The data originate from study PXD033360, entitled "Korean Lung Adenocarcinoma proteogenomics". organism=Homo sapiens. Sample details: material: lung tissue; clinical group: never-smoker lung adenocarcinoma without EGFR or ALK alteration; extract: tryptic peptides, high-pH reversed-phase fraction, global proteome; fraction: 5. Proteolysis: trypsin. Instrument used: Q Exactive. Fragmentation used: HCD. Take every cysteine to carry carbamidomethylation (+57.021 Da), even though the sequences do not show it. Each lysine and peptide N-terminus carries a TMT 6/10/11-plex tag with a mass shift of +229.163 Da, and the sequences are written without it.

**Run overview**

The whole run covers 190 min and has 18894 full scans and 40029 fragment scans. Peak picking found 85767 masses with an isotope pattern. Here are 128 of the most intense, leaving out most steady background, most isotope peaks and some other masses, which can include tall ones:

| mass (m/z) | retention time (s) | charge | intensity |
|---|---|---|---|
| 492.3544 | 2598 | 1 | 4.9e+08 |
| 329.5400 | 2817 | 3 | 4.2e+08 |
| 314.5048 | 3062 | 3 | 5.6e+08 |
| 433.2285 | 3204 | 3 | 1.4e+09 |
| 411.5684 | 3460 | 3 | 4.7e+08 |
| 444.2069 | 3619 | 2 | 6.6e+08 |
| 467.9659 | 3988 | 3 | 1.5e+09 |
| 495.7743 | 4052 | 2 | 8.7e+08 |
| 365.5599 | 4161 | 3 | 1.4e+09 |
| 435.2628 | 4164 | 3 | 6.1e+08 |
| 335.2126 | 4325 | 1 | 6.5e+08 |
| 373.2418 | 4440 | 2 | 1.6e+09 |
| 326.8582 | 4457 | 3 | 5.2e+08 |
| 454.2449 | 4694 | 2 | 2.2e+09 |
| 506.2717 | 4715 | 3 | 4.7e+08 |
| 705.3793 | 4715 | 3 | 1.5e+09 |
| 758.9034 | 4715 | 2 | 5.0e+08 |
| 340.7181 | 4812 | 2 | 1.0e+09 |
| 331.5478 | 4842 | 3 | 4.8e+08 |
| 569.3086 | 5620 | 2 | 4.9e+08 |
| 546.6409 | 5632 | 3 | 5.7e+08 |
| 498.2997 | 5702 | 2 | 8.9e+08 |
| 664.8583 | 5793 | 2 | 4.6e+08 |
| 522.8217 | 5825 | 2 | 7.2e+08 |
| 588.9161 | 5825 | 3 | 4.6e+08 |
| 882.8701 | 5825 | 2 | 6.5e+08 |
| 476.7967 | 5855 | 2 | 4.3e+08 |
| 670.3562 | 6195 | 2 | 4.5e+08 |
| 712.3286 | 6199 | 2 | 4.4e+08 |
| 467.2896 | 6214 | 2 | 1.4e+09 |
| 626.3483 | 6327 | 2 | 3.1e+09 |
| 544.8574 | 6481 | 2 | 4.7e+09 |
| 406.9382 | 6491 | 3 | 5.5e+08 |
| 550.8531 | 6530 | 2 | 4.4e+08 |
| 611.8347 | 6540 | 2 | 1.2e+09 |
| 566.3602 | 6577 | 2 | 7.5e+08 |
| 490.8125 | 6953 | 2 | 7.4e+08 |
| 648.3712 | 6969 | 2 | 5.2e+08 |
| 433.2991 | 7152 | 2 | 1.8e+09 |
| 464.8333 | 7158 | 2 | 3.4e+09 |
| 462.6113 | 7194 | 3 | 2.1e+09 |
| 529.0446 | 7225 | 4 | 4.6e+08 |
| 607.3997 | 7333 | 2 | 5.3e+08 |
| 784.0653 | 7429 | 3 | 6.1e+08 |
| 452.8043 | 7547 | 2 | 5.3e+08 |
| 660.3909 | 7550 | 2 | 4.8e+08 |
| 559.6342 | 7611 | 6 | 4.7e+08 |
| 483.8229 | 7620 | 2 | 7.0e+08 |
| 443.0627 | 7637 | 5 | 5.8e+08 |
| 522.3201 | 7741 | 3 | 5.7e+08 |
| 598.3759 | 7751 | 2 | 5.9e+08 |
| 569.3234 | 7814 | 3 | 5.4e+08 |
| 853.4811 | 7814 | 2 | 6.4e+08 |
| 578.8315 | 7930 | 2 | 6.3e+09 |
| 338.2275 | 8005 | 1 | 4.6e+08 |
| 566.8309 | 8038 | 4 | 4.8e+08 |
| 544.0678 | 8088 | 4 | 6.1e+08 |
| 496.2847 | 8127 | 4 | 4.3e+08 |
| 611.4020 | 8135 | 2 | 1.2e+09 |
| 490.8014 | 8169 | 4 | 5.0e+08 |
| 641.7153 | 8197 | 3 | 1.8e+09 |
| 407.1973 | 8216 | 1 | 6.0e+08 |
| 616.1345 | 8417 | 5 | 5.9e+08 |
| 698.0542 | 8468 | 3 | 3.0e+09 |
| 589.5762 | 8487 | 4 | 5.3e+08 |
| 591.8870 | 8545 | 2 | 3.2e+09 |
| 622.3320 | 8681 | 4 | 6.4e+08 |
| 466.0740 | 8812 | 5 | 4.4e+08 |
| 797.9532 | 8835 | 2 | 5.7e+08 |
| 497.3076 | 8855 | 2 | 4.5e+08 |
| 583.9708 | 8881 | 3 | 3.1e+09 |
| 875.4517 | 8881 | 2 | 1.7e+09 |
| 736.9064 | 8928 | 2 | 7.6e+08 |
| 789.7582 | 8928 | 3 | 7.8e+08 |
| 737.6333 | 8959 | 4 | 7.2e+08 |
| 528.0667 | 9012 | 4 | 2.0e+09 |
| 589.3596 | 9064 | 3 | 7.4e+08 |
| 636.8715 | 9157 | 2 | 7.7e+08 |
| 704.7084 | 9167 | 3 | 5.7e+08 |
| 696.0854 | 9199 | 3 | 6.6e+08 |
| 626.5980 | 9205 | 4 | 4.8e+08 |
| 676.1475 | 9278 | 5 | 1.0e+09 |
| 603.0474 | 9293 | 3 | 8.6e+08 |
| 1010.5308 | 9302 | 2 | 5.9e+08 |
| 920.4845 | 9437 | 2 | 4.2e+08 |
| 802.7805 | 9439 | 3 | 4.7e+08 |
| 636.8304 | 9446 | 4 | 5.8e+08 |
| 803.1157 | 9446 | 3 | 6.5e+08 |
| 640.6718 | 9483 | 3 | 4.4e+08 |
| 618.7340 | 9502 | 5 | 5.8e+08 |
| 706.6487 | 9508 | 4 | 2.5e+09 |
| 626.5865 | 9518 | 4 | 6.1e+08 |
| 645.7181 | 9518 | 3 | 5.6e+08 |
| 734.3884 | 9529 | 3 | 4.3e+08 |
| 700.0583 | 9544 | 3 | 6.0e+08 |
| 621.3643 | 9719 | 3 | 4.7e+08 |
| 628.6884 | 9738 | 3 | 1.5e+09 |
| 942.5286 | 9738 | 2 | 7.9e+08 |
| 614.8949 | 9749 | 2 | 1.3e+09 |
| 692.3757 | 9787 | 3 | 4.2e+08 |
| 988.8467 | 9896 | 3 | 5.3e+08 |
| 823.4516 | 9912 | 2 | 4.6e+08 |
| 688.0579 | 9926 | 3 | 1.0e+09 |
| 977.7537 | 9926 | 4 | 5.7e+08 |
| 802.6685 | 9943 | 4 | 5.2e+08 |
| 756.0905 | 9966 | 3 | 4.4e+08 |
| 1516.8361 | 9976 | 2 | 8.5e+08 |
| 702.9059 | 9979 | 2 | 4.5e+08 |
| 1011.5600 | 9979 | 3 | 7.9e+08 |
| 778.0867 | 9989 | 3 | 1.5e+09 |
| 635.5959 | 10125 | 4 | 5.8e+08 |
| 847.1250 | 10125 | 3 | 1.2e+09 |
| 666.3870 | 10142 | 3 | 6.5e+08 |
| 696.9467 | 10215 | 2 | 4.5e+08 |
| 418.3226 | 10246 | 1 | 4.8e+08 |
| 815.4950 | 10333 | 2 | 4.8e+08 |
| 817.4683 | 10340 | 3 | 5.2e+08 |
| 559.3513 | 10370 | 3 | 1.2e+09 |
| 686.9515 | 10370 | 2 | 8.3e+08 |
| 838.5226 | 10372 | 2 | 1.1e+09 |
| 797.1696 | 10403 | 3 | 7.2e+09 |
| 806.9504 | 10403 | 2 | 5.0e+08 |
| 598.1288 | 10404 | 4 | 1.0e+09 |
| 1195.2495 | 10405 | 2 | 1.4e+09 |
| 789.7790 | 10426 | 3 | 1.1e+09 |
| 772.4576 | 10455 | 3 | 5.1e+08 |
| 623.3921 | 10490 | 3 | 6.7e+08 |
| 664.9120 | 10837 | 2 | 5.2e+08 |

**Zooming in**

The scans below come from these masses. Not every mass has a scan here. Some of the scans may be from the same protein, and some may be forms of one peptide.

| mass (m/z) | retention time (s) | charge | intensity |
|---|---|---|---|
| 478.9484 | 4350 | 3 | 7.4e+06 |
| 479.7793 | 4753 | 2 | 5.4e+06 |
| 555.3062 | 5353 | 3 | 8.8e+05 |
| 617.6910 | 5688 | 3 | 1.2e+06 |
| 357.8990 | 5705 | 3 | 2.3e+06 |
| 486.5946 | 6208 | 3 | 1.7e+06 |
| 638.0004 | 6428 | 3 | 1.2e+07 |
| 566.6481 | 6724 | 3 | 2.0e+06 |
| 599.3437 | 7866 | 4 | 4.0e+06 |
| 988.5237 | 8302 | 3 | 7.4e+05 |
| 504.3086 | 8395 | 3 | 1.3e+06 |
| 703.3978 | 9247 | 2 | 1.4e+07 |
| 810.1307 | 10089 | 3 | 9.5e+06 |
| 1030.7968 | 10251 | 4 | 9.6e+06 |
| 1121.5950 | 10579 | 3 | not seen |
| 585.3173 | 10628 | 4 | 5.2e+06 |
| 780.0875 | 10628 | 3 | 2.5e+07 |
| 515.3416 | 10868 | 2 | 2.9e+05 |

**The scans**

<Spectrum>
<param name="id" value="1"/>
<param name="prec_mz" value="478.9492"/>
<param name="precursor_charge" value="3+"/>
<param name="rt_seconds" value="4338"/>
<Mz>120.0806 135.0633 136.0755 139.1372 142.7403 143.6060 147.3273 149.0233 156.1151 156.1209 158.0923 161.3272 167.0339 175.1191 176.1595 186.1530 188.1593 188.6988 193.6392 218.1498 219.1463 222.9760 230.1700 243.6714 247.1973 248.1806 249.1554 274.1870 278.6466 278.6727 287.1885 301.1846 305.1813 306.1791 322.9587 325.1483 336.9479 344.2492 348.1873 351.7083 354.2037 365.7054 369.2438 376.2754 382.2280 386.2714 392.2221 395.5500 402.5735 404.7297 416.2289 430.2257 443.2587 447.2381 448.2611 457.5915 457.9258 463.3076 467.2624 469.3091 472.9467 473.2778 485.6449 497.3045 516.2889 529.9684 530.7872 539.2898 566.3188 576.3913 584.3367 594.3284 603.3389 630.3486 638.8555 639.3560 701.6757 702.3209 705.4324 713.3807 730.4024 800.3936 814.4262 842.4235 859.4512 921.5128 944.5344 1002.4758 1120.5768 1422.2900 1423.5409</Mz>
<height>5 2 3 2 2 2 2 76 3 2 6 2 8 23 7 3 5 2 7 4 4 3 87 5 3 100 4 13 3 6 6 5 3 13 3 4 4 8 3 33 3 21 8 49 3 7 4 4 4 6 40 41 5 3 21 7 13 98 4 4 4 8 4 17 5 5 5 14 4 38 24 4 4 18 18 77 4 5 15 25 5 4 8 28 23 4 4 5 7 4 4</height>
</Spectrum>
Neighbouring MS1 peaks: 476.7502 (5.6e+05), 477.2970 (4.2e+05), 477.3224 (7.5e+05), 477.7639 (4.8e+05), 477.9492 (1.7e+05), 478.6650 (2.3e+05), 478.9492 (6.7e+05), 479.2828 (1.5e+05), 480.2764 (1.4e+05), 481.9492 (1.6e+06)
Labelled peaks:
376.2754 y1
463.3076 y2
576.3913 y3
705.4324 y4
921.5128 y6
386.2714 b1
193.6392 b1++
301.1846 b3++
730.4024 b4
365.7054 b4++
859.4512 b5
430.2257 b5++
497.3045 b2-NH3
249.1554 b2-NH3++
584.3367 b3-NH3
713.3807 b4-NH3
842.4235 b5-NH3
472.9467 precursor-H2O+++
473.2778 precursor-NH3+++
230.1700 tag ion
Proposed sequence: RQSEELSK - 99%
Protein: Protein POF1B (POF1B, Q8WVV4)

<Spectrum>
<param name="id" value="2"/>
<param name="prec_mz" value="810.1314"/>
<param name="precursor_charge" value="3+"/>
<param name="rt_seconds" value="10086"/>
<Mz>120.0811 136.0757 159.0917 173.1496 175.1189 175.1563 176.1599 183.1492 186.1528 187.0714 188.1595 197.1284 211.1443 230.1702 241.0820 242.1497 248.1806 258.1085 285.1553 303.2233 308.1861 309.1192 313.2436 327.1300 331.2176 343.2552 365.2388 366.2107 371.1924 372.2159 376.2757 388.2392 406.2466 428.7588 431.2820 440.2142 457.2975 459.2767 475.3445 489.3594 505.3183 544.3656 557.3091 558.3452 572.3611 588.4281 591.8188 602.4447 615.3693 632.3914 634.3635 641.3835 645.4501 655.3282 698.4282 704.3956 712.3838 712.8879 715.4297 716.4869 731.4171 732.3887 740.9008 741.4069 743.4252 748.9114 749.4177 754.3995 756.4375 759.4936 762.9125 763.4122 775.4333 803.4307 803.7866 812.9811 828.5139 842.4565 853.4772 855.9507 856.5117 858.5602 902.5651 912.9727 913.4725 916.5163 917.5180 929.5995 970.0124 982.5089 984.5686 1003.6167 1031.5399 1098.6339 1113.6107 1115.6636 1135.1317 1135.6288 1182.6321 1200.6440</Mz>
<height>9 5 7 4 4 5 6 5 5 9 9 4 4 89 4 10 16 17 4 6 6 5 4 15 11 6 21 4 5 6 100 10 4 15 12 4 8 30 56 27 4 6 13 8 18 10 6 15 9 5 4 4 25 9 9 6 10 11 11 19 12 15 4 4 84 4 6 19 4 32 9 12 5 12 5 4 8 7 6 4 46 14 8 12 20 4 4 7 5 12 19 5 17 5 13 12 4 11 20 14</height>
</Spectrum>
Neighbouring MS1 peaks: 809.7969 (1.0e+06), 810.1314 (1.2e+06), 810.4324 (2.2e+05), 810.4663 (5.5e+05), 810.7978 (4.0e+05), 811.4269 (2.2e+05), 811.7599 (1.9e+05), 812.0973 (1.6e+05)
Labelled peaks:
376.2757 y1
475.3445 y2
588.4281 y3
645.4501 y4
759.4936 y5
858.5602 y6
929.5995 y7
1115.6636 y9
343.2552 b1
457.2975 b2
558.3452 b3
615.3693 b4
743.4252 b5
856.5117 b6
984.5686 b7
1113.6107 b8
1200.6440 b9
1098.6339 y9-NH3
1182.6321 b9-H2O
715.4297 a5
828.5139 a6
258.1085 internal-GEA
285.1553 internal-AVN
371.1924 internal-IQE
230.1702 tag ion
Proposed sequence: LNTGQIQESIGEAVNGIVK - 99%
Protein: DENN domain-containing protein 5A (DENND5A, Q6IQ26)

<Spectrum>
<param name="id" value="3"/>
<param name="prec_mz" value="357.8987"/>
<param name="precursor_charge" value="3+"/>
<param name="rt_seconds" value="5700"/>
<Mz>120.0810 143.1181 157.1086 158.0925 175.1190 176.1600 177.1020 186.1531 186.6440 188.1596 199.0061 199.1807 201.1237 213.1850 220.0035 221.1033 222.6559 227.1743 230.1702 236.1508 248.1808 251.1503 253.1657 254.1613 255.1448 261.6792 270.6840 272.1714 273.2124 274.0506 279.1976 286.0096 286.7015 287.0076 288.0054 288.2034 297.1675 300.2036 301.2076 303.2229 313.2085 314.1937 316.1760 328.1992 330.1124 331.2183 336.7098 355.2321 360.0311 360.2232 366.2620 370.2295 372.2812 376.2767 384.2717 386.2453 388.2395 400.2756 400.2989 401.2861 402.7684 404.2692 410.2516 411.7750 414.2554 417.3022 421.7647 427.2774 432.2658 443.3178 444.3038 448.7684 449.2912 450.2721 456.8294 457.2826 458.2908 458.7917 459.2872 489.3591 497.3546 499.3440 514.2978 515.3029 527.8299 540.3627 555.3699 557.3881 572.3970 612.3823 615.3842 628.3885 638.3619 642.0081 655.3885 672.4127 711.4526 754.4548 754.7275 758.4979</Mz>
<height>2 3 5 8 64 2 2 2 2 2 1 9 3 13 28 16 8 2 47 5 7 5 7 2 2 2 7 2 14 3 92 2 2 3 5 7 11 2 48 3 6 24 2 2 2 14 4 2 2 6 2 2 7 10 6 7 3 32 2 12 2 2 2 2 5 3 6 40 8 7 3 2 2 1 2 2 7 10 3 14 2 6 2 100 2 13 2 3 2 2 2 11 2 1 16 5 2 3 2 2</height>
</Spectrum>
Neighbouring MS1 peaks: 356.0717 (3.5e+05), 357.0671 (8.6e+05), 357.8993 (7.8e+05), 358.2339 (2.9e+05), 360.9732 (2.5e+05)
Labelled peaks:
175.1190 y1
331.2183 y2
444.3038 y3
222.6559 y3++
557.3881 y4
279.1976 y4++
672.4127 y5
336.7098 y5++
386.2453 y6++
301.2076 b1
400.2756 b2
515.3029 b3
628.3885 b4
449.2912 b6++
157.1086 y1-H2O
158.0925 y1-NH3
313.2085 y2-H2O
314.1937 y2-NH3
427.2774 y3-NH3
540.3627 y4-NH3
270.6840 y4-NH3++
655.3885 y5-NH3
328.1992 y5-NH3++
754.4548 y6-NH3
273.2124 a1
372.2812 a2
199.1807 internal-LI-CO
227.1743 internal-LI
230.1702 tag ion
Proposed sequence: AVDLIRR - 99%
Protein: tRNA (guanine(26)-N(2))-dimethyltransferase (TRMT1, Q9NXH9)

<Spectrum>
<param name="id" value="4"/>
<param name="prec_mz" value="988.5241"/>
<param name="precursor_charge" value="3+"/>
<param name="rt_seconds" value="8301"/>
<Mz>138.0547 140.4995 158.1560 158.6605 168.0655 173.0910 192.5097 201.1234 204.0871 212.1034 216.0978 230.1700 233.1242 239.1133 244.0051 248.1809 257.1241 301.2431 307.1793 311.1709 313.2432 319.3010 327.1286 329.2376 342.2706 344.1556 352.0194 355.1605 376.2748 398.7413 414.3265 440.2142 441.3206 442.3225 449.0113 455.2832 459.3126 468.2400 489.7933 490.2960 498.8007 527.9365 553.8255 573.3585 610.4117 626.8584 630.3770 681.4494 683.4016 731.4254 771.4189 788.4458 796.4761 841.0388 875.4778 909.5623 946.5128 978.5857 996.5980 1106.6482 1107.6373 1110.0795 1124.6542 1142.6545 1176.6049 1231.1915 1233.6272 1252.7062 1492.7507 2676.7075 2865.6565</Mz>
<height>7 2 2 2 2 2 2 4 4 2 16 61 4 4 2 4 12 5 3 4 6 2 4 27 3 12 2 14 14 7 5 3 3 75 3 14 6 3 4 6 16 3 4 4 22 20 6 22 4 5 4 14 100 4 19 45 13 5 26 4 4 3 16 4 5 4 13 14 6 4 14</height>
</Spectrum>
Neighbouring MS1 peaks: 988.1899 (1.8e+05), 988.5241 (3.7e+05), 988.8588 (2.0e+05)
Labelled peaks: no ion series assigned
Proposed sequence: no peptide assigned

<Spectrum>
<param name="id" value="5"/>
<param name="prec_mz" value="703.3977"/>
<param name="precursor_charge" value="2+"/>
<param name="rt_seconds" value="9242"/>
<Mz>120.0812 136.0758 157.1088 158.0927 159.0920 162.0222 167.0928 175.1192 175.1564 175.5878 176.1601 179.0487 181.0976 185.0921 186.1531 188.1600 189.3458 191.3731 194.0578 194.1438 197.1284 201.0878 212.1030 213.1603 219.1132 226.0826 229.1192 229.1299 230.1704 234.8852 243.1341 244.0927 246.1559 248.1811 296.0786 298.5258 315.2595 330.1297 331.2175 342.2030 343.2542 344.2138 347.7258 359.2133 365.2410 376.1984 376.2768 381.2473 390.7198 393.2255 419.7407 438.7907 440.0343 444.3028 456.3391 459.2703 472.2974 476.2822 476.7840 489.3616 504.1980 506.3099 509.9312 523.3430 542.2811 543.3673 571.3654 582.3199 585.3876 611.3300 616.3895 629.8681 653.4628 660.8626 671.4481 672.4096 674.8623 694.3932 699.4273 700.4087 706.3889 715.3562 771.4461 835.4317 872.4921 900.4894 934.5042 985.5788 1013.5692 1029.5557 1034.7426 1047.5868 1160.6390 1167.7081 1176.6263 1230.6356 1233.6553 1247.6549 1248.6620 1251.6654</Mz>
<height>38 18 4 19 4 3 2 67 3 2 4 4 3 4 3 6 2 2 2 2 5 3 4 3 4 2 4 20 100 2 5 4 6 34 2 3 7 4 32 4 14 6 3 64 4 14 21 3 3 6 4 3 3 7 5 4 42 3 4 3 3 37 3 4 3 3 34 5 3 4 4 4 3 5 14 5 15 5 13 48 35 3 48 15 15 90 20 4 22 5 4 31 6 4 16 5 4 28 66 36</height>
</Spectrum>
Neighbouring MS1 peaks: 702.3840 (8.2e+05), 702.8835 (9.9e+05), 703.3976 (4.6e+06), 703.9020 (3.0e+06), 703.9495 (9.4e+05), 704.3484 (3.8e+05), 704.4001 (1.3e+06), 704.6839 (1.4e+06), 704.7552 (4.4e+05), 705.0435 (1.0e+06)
Labelled peaks:
175.1192 y1
246.1559 y2
393.2255 y3
506.3099 y4
706.3889 y6
835.4317 y7
934.5042 y8
1047.5868 y9
359.2133 b1
472.2974 b2
571.3654 b3
700.4087 b4
771.4461 b5
900.4894 b6
1013.5692 b7
1160.6390 b8
157.1088 y1-H2O
158.0927 y1-NH3
229.1299 y2-NH3
376.1984 y3-NH3
331.2175 a1
444.3028 a2
543.3673 a3
672.4096 a4
872.4921 a6
985.5788 a7
694.3932 precursor-H2O++
201.0878 internal-EA
213.1603 internal-LV
219.1132 internal-FA
229.1192 internal-VE
243.1341 internal-EL
330.1297 internal-EAE
342.2030 internal-LVE
120.0812 F immonium
230.1704 tag ion
Proposed sequence: ELVEAELFAR - 99%
Protein: E3 ubiquitin-protein ligase RNF14 (RNF14, Q9UBS8)

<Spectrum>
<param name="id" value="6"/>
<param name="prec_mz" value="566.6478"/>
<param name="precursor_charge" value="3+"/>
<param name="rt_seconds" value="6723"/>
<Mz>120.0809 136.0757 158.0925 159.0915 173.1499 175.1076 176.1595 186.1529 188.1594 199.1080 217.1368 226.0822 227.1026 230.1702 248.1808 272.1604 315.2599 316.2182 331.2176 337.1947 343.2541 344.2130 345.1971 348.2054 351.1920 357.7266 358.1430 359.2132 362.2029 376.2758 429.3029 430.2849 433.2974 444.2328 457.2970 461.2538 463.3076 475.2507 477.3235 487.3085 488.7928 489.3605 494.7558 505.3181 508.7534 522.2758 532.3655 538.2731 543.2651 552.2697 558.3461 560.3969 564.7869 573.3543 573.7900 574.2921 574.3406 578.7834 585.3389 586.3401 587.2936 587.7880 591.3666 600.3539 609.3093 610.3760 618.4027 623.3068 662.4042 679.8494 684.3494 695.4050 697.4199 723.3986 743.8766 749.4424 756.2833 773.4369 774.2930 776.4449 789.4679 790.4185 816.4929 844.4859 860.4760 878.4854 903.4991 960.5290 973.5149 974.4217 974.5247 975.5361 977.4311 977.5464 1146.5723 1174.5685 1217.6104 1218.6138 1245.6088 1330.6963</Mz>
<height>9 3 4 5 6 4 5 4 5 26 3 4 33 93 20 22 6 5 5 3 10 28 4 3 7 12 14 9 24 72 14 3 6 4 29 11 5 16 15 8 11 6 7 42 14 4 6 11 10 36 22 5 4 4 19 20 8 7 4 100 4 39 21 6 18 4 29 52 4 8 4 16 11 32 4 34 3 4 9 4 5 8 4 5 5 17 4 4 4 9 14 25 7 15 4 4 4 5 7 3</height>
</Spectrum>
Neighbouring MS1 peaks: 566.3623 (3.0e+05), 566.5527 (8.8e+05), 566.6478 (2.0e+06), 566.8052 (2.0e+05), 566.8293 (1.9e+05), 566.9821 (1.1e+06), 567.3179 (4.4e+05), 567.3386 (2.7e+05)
Labelled peaks:
376.2758 y1
505.3181 y2
618.4027 y3
749.4424 y4
878.4854 y5
975.5361 y6
344.2130 b1
457.2970 b2
586.3401 b3
723.3986 b4
362.2029 b4++
475.2507 b6++
487.3085 y2-H2O
860.4760 y5-H2O
316.2182 a1
429.3029 a2
558.3461 a3
695.4050 a4
358.1430 internal-PEM
230.1702 tag ion
Proposed sequence: NLEHPEMLEK - 99%
Protein: Glutathione S-transferase kappa 1 (GSTK1, Q9Y2Q3)

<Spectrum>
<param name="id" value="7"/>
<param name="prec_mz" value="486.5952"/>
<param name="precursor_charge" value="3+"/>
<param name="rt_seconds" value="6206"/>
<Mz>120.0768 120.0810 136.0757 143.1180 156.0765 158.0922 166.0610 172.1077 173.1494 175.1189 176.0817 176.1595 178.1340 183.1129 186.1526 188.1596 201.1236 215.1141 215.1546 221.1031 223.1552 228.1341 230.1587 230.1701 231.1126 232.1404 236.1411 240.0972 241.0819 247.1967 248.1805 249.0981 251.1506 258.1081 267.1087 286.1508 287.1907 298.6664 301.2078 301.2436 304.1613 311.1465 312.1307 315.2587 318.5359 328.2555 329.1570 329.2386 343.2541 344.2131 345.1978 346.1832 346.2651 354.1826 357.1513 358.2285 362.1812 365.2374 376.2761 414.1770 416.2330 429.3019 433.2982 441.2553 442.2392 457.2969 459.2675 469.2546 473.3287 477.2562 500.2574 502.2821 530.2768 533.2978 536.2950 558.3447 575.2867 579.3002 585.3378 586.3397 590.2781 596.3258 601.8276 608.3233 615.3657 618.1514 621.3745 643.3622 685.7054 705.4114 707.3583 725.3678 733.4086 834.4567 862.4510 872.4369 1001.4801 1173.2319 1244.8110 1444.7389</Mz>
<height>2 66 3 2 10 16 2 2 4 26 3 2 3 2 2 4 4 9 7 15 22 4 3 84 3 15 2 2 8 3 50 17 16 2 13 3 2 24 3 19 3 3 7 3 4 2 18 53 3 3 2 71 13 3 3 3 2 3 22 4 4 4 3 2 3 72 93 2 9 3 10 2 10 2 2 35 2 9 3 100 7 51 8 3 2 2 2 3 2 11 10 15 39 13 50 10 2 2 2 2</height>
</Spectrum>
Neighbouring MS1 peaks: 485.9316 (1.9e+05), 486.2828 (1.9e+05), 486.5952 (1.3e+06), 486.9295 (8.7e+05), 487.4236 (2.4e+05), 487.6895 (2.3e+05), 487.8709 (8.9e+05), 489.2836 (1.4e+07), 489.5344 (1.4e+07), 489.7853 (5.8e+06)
Labelled peaks:
175.1189 y1
232.1404 y2
346.1832 y3
459.2675 y4
596.3258 y5
298.6664 y5++
725.3678 y6
872.4369 y7
1001.4801 y8
329.2386 b1
457.2969 b2
586.3397 b3
733.4086 b4
862.4510 b5
500.2574 b6++
158.0922 y1-NH3
215.1141 y2-NH3
329.1570 y3-NH3
441.2553 y4-H2O
442.2392 y4-NH3
579.3002 y5-NH3
707.3583 y6-H2O
354.1826 y6-H2O++
301.2436 a1
429.3019 a2
558.3447 a3
705.4114 a4
834.4567 a5
223.1552 internal-HI-CO
228.1341 internal-IN
240.0972 internal-QE-H2O
249.0981 internal-EH-H2O
251.1506 internal-HI
258.1081 internal-QE
267.1087 internal-EH
414.1770 internal-FEH
120.0810 F immonium
230.1701 tag ion
Proposed sequence: VQEFEHINGR - 99%
Protein: Chromodomain-helicase-DNA-binding protein 3 (CHD3, Q12873)

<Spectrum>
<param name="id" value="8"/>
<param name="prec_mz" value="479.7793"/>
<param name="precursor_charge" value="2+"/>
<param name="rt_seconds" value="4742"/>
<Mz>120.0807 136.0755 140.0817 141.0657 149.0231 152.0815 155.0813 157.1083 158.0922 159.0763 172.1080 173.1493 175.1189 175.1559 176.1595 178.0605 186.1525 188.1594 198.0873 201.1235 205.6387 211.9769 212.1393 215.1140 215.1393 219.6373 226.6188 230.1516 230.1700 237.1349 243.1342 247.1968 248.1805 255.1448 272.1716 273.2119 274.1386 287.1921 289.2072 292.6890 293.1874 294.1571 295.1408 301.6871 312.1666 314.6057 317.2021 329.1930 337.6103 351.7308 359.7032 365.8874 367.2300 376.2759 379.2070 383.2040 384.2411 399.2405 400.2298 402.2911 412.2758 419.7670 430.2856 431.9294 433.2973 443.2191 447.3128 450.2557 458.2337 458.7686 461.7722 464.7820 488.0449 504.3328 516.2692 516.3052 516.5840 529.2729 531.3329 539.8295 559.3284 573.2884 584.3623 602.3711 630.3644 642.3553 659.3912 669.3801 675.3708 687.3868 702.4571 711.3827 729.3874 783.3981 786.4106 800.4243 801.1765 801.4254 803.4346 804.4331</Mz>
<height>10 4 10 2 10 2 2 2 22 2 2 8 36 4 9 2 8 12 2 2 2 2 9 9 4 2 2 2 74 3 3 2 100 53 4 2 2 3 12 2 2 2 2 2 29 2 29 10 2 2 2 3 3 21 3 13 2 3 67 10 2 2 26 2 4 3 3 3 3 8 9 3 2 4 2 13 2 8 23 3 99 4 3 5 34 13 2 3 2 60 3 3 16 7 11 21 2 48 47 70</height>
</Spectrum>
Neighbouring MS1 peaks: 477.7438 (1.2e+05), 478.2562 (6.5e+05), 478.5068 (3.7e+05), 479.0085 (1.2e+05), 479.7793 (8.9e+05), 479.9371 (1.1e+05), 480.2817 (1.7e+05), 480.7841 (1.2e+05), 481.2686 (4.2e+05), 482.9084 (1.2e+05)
Labelled peaks:
175.1189 y1
272.1716 y2
329.1930 y3
400.2298 y4
529.2729 y5
642.3553 y6
317.2021 b1
430.2856 b2
559.3284 b3
630.3644 b4
687.3868 b5
157.1083 y1-H2O
158.0922 y1-NH3
255.1448 y2-NH3
312.1666 y3-NH3
383.2040 y4-NH3
412.2758 b2-H2O
669.3801 b5-H2O
289.2072 a1
402.2911 a2
531.3329 a3
602.3711 a4
659.3912 a5
155.0813 internal-GP
215.1393 internal-LE-CO
243.1342 internal-LE
230.1700 tag ion
Proposed sequence: SLEAGPR - 99%
Protein: Apolipoprotein B receptor (APOBR, Q0VD83)

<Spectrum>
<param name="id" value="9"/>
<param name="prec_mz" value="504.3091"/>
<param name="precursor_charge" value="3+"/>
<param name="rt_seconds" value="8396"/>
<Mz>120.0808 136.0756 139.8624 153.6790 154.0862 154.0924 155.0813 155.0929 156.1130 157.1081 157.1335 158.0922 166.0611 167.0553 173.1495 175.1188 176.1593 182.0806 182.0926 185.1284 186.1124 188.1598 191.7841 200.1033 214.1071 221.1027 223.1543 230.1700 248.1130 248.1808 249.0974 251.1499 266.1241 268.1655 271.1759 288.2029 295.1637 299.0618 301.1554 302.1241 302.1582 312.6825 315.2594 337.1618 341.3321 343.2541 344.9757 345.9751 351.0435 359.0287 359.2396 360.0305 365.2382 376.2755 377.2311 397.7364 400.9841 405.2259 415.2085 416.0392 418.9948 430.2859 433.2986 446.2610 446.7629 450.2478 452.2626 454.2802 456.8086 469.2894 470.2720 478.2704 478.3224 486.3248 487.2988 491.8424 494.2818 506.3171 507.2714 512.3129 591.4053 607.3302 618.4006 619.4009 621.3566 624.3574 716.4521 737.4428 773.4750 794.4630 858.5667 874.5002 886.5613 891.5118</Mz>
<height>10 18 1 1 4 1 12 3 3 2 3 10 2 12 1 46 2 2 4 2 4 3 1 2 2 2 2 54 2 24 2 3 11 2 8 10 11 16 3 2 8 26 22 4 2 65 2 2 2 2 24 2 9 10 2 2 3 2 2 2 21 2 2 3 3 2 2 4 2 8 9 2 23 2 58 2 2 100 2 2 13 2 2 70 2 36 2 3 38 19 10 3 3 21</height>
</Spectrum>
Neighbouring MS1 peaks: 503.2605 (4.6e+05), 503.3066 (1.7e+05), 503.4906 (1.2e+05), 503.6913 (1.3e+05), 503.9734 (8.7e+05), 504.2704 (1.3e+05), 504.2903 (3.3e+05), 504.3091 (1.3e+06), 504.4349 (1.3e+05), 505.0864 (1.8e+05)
Labelled peaks:
175.1188 y1
288.2029 y2
359.2396 y3
487.2988 y4
624.3574 y5
312.6825 y5++
737.4428 y6
794.4630 y7
397.7364 y7++
891.5118 y8
446.2610 y8++
343.2541 b1
506.3171 b2
619.4009 b3
716.4521 b4
773.4750 b5
886.5613 b6
512.3129 b7++
157.1081 y1-H2O
158.0922 y1-NH3
271.1759 y2-NH3
469.2894 y4-H2O
470.2720 y4-NH3
607.3302 y5-NH3
315.2594 a1
478.3224 a2
591.4053 a3
858.5667 a6
155.0813 internal-PG
157.1335 internal-AL-CO
185.1284 internal-AL
200.1033 internal-QA
223.1543 internal-LH-CO
251.1499 internal-LH
266.1241 internal-HQ
268.1655 internal-LPG
337.1618 internal-HQA
405.2259 internal-PGLH
450.2478 internal-LHQA
136.0756 Y immonium
230.1700 tag ion
446.7629 y8++ M+1
Proposed sequence: LYLPGLHQALR selected as M+1 - 99%
Protein: Apolipoprotein B receptor (APOBR, Q0VD83)

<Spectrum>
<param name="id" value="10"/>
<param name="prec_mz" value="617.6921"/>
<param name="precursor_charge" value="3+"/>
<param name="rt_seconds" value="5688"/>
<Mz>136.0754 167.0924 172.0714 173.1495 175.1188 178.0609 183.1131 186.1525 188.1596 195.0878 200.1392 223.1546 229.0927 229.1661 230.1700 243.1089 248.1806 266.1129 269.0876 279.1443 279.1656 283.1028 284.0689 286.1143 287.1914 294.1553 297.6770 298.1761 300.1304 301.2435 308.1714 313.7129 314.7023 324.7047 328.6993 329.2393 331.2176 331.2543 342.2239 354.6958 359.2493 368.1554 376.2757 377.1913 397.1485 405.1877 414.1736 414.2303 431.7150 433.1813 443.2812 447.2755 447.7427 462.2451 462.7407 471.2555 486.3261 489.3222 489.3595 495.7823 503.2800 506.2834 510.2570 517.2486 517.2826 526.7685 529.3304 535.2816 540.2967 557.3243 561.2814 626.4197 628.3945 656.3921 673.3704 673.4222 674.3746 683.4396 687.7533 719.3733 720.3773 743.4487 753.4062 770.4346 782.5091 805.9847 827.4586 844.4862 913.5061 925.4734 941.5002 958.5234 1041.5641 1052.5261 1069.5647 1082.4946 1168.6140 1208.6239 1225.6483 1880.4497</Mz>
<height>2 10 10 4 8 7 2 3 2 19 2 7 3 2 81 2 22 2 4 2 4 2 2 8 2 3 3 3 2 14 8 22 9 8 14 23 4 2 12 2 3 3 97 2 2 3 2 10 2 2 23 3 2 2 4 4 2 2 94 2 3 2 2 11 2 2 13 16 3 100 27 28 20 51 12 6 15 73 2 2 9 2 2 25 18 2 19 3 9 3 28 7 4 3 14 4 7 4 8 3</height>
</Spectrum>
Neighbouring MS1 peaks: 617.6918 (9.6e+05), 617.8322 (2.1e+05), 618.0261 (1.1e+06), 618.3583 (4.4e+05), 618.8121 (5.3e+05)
Labelled peaks:
376.2757 y1
489.3595 y2
626.4197 y3
313.7129 y3++
683.4396 y4
342.2239 y4++
782.5091 y5
329.2393 b1
443.2812 b2
557.3243 b3
656.3921 b4
770.4346 b5
827.4586 b6
941.5002 b7
1069.5647 b8
1225.6483 b10
359.2493 y1-NH3
447.2755 y6-NH3++
540.2967 b3-NH3
753.4062 b5-NH3
1052.5261 b8-NH3
1208.6239 b10-NH3
301.2435 a1
529.3304 a3
628.3945 a4
913.5061 a7
1041.5641 a8
167.0924 internal-GH-CO
172.0714 internal-NG
195.0878 internal-GH
229.0927 internal-NN
243.1089 internal-NQ
286.1143 internal-NGN
294.1553 internal-VGH
300.1304 internal-GNQ
308.1714 internal-GHL
414.1736 internal-NGNQ
230.1700 tag ion
Proposed sequence: VNNVNGNQVGHLK - 99%
Protein: Helicase-like transcription factor (HLTF, Q14527)

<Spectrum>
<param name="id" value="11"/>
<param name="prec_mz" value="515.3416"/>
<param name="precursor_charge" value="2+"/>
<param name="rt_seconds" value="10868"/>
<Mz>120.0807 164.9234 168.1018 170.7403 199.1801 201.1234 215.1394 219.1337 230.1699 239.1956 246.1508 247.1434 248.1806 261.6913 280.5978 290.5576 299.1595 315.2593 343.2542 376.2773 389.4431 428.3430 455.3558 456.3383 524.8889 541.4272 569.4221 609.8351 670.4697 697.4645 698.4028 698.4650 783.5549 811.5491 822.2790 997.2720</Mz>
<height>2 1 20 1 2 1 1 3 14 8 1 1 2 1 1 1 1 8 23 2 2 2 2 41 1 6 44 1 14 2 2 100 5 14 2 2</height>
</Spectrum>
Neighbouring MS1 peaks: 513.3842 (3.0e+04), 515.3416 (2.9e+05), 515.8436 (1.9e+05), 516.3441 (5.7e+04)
Labelled peaks:
219.1337 y2
343.2542 b1
456.3383 b2
569.4221 b3
698.4650 b4
811.5491 b5
201.1234 y2-H2O
315.2593 a1
428.3430 a2
541.4272 a3
670.4697 a4
783.5549 a5
230.1699 tag ion
Proposed sequence: IILELLS - 40% / LLLELLS - 10%
These differ only by I and L, which have the same mass.
Protein: Isoform 2 of ADP-ribosylation factor-like protein 8B (ARL8B, Q9NVJ2-2) (or a close relative), if the peptide is right

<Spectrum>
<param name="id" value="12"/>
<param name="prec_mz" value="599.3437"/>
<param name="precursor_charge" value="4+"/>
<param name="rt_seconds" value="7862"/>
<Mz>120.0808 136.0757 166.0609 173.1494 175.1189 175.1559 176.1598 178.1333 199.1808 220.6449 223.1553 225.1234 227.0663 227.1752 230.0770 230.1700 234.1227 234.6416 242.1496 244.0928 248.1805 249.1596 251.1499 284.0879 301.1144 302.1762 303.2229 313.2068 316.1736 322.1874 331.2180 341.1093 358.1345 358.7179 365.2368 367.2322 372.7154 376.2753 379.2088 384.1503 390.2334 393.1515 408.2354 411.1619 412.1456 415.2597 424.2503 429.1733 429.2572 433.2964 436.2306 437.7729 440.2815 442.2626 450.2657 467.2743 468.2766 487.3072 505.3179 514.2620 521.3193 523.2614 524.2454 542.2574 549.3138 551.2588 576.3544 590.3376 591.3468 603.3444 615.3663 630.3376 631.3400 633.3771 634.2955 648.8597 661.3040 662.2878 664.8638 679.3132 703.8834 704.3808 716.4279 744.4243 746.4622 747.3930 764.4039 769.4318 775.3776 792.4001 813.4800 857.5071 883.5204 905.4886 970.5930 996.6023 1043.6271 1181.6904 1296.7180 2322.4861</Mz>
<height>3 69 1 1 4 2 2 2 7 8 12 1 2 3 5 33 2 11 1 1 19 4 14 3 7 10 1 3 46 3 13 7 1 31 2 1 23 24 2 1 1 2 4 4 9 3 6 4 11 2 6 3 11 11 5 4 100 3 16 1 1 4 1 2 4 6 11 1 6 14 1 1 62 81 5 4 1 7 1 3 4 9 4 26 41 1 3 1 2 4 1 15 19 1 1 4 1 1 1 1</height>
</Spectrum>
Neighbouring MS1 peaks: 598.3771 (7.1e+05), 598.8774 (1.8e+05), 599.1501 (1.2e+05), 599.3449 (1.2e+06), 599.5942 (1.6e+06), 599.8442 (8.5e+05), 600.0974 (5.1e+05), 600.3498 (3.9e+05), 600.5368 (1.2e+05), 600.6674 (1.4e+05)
Labelled peaks:
376.2753 y1
505.3179 y2
576.3544 y3
633.3771 y4
746.4622 y5
883.5204 y6
442.2626 y6++
996.6023 y7
1181.6904 y10
591.3468 y10++
1296.7180 y11
648.8597 y11++
769.4318 y13++
331.2180 b1
468.2766 b2
234.6416 b2++
631.3400 b3
316.1736 b3++
744.4243 b4
372.7154 b4++
857.5071 b5
429.2572 b5++
970.5930 b6
487.3072 y2-H2O
615.3663 y4-H2O
703.8834 y12-H2O++
704.3808 y12-NH3++
450.2657 b2-H2O
303.2229 a1
440.2815 a2
603.3444 a3
716.4279 a4
199.1808 internal-IL-CO
223.1553 internal-LH-CO
227.1752 internal-IL
230.0770 internal-DGG
242.1496 internal-IQ
244.0928 internal-QD
251.1499 internal-LH
301.1144 internal-QDG
322.1874 internal-ALH
358.1345 internal-QDGG
379.2088 internal-GALH
136.0757 Y immonium
230.1700 tag ion
Proposed sequence: THYILIQDGGALHIGAEK - 99%
Protein: Cell surface hyaluronidase CEMIP2 (CEMIP2, Q9UHN6)

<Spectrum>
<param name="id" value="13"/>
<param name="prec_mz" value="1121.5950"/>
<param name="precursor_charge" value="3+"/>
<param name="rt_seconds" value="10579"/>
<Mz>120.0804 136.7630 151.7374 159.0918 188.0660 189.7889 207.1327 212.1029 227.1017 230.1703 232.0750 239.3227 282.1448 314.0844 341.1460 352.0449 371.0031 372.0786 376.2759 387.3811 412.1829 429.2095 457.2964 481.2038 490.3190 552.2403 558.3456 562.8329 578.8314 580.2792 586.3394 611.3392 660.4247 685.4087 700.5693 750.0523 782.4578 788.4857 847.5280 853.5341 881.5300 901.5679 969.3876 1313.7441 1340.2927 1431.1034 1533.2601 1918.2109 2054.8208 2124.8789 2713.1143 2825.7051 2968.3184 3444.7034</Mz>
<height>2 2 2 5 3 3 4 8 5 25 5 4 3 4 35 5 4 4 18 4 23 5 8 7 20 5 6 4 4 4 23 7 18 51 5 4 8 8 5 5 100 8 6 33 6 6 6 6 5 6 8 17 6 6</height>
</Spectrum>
Labelled peaks:
376.2759 y1
490.3190 y2
660.4247 y4
788.4857 y5
901.5679 y6
1313.7441 y9
457.2964 b2
586.3394 b3
685.4087 b4
782.4578 b5
881.5300 b6
558.3456 a3
853.5341 a6
212.1029 internal-PN
227.1017 internal-PE
232.0750 internal-AC
341.1460 internal-PNE
412.1829 internal-PNEA
120.0804 F immonium
159.0918 W immonium
230.1703 tag ion
Proposed sequence: VQEVPVPNEACAYLFTPEWLQGINK selected as M+2 - 90%
Protein: Rho guanine nucleotide exchange factor 40 (ARHGEF40, Q8TER5)

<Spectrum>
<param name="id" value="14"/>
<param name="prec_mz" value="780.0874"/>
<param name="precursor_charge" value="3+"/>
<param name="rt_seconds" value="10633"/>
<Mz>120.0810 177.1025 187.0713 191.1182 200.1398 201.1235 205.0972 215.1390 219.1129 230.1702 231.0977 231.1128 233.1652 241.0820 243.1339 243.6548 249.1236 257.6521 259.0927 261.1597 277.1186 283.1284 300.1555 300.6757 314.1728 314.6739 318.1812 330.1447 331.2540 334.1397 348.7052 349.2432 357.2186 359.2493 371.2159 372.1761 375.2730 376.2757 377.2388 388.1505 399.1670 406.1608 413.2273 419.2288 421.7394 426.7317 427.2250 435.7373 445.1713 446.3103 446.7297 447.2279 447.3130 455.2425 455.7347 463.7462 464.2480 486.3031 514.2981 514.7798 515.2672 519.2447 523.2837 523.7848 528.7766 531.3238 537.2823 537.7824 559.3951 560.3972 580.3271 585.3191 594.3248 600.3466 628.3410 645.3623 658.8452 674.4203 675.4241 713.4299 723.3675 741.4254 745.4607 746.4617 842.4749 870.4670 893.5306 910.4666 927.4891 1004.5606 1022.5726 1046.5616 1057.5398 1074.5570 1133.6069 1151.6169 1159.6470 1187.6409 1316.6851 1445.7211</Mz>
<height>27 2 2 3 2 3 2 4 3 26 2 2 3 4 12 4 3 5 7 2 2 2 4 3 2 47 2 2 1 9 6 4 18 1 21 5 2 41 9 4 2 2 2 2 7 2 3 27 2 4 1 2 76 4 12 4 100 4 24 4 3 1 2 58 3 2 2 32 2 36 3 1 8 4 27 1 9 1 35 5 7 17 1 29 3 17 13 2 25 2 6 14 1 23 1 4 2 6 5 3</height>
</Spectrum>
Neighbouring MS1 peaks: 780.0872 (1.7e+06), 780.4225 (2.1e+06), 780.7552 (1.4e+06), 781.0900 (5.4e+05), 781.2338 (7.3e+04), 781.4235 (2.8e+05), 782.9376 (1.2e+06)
Labelled peaks:
376.2757 y1
447.3130 y2
560.3972 y3
675.4241 y4
746.4617 y5
893.5306 y6
1022.5726 y7
1151.6169 y8
377.2388 b1
514.2981 b2
257.6521 b2++
628.3410 b3
314.6739 b3++
741.4254 b4
371.2159 b4++
870.4670 b5
435.7373 b5++
927.4891 b6
464.2480 b6++
1074.5570 b7
537.7824 b7++
1187.6409 b8
594.3248 b8++
1316.6851 b9
658.8452 b9++
1445.7211 b10
723.3675 b10++
359.2493 y1-NH3
1004.5606 y7-H2O
1133.6069 y8-H2O
426.7317 b5-H2O++
427.2250 b5-NH3++
910.4666 b6-NH3
455.2425 b6-H2O++
455.7347 b6-NH3++
1057.5398 b7-NH3
528.7766 b7-H2O++
585.3191 b8-H2O++
349.2432 a1
486.3031 a2
600.3466 a3
713.4299 a4
842.4749 a5
1046.5616 a7
1159.6470 a8
177.1025 internal-GF-CO
187.0713 internal-EG
191.1182 internal-FA-CO
205.0972 internal-GF
215.1390 internal-LE-CO
219.1129 internal-FA
231.0977 internal-EE-CO
233.1652 internal-FL-CO
241.0820 internal-EE-H2O
243.1339 internal-LE
249.1236 internal-EF-CO
259.0927 internal-EE
261.1597 internal-FL
277.1186 internal-EF
300.1555 internal-LEG
318.1812 internal-GFL
334.1397 internal-EGF
372.1761 internal-LEE
388.1505 internal-EEF-H2O
406.1608 internal-EEF
519.2447 internal-FLEE
120.0810 F immonium
230.1702 tag ion
Proposed sequence: FHNLEGFLEEFADIAK - 99%
Protein: Chromodomain-helicase-DNA-binding protein 4 (CHD4, Q14839)

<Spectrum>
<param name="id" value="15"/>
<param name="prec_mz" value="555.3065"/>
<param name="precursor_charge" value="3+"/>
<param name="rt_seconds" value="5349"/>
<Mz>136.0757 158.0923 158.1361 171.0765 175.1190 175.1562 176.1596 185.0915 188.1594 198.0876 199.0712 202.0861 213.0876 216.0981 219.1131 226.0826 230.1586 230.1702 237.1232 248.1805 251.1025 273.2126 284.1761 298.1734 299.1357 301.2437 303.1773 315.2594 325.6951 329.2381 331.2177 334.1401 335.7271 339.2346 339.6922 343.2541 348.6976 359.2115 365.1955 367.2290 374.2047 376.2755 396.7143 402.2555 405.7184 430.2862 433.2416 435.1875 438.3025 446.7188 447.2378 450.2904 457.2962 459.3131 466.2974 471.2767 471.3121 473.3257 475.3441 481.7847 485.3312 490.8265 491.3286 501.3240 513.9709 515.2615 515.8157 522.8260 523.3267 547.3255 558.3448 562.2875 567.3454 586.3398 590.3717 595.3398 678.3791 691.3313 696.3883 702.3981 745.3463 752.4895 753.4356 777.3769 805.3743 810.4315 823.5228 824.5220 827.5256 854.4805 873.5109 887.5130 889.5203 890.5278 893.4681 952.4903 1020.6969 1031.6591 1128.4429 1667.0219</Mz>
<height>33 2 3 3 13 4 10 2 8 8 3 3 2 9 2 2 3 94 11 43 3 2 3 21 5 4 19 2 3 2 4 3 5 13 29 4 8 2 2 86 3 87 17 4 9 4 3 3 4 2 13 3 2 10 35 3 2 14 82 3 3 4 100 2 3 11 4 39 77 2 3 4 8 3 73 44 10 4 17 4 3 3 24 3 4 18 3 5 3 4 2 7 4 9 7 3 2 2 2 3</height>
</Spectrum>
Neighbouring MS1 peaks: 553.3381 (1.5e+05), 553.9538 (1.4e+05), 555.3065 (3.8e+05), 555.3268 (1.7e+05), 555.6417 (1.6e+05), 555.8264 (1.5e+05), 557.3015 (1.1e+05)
Labelled peaks:
376.2755 y1
475.3441 y2
590.3717 y3
753.4356 y4
854.4805 y5
367.2290 b1
466.2974 b2
595.3398 b3
298.1734 b3++
696.3883 b4
348.6976 b4++
810.4315 b5
405.7184 b5++
678.3791 b4-H2O
339.6922 b4-H2O++
396.7143 b5-H2O++
893.4681 b6-H2O
447.2378 b6-H2O++
339.2346 a1
438.3025 a2
567.3454 a3
198.0876 internal-TN-H2O
216.0981 internal-TN
136.0757 Y immonium
230.1702 tag ion
Proposed sequence: HVETNTYDVK - 99%
Protein: Advillin (AVIL, O75366)

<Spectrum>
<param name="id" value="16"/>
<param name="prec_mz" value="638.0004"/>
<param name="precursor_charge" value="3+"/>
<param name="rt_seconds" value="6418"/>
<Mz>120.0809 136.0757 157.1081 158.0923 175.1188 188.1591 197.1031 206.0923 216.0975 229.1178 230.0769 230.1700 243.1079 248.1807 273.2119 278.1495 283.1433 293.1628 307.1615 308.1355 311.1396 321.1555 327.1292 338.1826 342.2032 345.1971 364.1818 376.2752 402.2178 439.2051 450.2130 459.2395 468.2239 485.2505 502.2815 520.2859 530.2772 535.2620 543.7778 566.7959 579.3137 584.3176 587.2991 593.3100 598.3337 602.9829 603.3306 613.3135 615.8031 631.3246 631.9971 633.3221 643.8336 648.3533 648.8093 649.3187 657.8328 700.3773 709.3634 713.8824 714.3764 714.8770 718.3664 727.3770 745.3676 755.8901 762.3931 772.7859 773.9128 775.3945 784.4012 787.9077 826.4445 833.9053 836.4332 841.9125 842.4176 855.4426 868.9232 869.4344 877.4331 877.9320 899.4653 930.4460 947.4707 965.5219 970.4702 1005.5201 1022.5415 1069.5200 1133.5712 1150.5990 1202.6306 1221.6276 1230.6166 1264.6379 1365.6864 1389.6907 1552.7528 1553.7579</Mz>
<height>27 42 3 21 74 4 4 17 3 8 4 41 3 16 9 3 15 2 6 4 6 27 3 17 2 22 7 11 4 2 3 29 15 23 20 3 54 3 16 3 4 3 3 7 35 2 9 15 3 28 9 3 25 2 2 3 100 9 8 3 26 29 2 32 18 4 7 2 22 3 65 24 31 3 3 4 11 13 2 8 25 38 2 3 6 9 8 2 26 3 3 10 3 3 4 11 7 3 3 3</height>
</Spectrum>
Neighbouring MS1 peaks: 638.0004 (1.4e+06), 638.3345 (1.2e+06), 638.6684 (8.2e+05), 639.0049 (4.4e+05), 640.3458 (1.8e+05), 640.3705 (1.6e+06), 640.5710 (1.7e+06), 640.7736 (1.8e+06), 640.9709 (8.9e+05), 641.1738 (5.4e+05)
Labelled peaks:
175.1188 y1
338.1826 y2
485.2505 y3
598.3337 y4
727.3770 y5
826.4445 y6
520.2859 y8++
584.3176 y9++
755.8901 y13++
784.4012 y14++
345.1971 b1
402.2178 b2
459.2395 b3
530.2772 b4
631.3246 b5
745.3676 b6
930.4460 b8
543.7778 b9++
593.3100 b10++
657.8328 b11++
714.3764 b12++
787.9077 b13++
869.4344 b14++
157.1081 y1-H2O
158.0923 y1-NH3
321.1555 y2-NH3
468.2239 y3-NH3
709.3634 y5-H2O
965.5219 y7-NH3
1022.5415 y8-NH3
1150.5990 y9-NH3
1264.6379 y10-NH3
1365.6864 y11-NH3
775.3945 y14-H2O++
613.3135 b5-H2O
1069.5200 b9-NH3
535.2620 b9-NH3++
649.3187 b11-NH3++
502.2815 a4
603.3306 a5
631.9971 precursor-H2O+++
216.0975 internal-TN
229.1178 internal-VE
243.1079 internal-NQ
283.1433 internal-FY-CO
311.1396 internal-FY
342.2032 internal-VEI
120.0809 F immonium
136.0757 Y immonium
230.1700 tag ion
714.8770 b12++ M+1
Proposed sequence: DGGATNQGRVEIFYR - 99%
Protein: Galectin-3-binding protein (LGALS3BP, Q08380)

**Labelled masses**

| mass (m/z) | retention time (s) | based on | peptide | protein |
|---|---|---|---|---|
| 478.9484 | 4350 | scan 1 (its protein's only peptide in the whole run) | RQSEELSK | POF1B (rests on one peptide) |
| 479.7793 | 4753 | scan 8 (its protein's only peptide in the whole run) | SLEAGPR | APOBR (rests on one peptide) |
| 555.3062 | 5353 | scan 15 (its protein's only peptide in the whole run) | HVETNTYDVK | AVIL (rests on one peptide) |
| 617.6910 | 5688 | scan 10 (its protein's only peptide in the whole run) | VNNVNGNQVGHLK | HLTF (rests on one peptide) |
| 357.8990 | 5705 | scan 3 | AVDLIRR | TRMT1 |
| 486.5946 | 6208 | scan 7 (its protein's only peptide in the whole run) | VQEFEHINGR | CHD3 (rests on one peptide) |
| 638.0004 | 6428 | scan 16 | DGGATNQGRVEIFYR | LGALS3BP |
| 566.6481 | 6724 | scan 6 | NLEHPEMLEK | GSTK1 |
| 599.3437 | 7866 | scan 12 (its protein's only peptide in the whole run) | THYILIQDGGALHIGAEK | CEMIP2 (rests on one peptide) |
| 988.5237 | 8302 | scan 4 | unknown | - |
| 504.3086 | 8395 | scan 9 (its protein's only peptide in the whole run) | LYLPGLHQALR selected as M+1 | APOBR (rests on one peptide) |
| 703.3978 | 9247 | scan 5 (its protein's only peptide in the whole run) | ELVEAELFAR | RNF14 (rests on one peptide) |
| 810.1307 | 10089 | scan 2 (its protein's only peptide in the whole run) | LNTGQIQESIGEAVNGIVK | DENND5A (rests on one peptide) |
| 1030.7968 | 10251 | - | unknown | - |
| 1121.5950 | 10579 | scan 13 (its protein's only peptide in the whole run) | VQEVPVPNEACAYLFTPEWLQGINK selected as M+2 | ARHGEF40 (rests on one peptide) |
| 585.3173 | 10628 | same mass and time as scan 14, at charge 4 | FHNLEGFLEEFADIAK | CHD4 |
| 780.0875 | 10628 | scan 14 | FHNLEGFLEEFADIAK | CHD4 |
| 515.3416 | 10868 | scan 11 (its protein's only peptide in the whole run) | IILELLS (only a guess) | ARL8B (or a close relative), if the peptide is right (rests on one peptide) |

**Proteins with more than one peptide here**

- Scans 8 and 9: 2 peptides of Apolipoprotein B receptor (APOBR, Q0VD83). These scans cover residues 6-16 and 601-607 of its 1097 residues.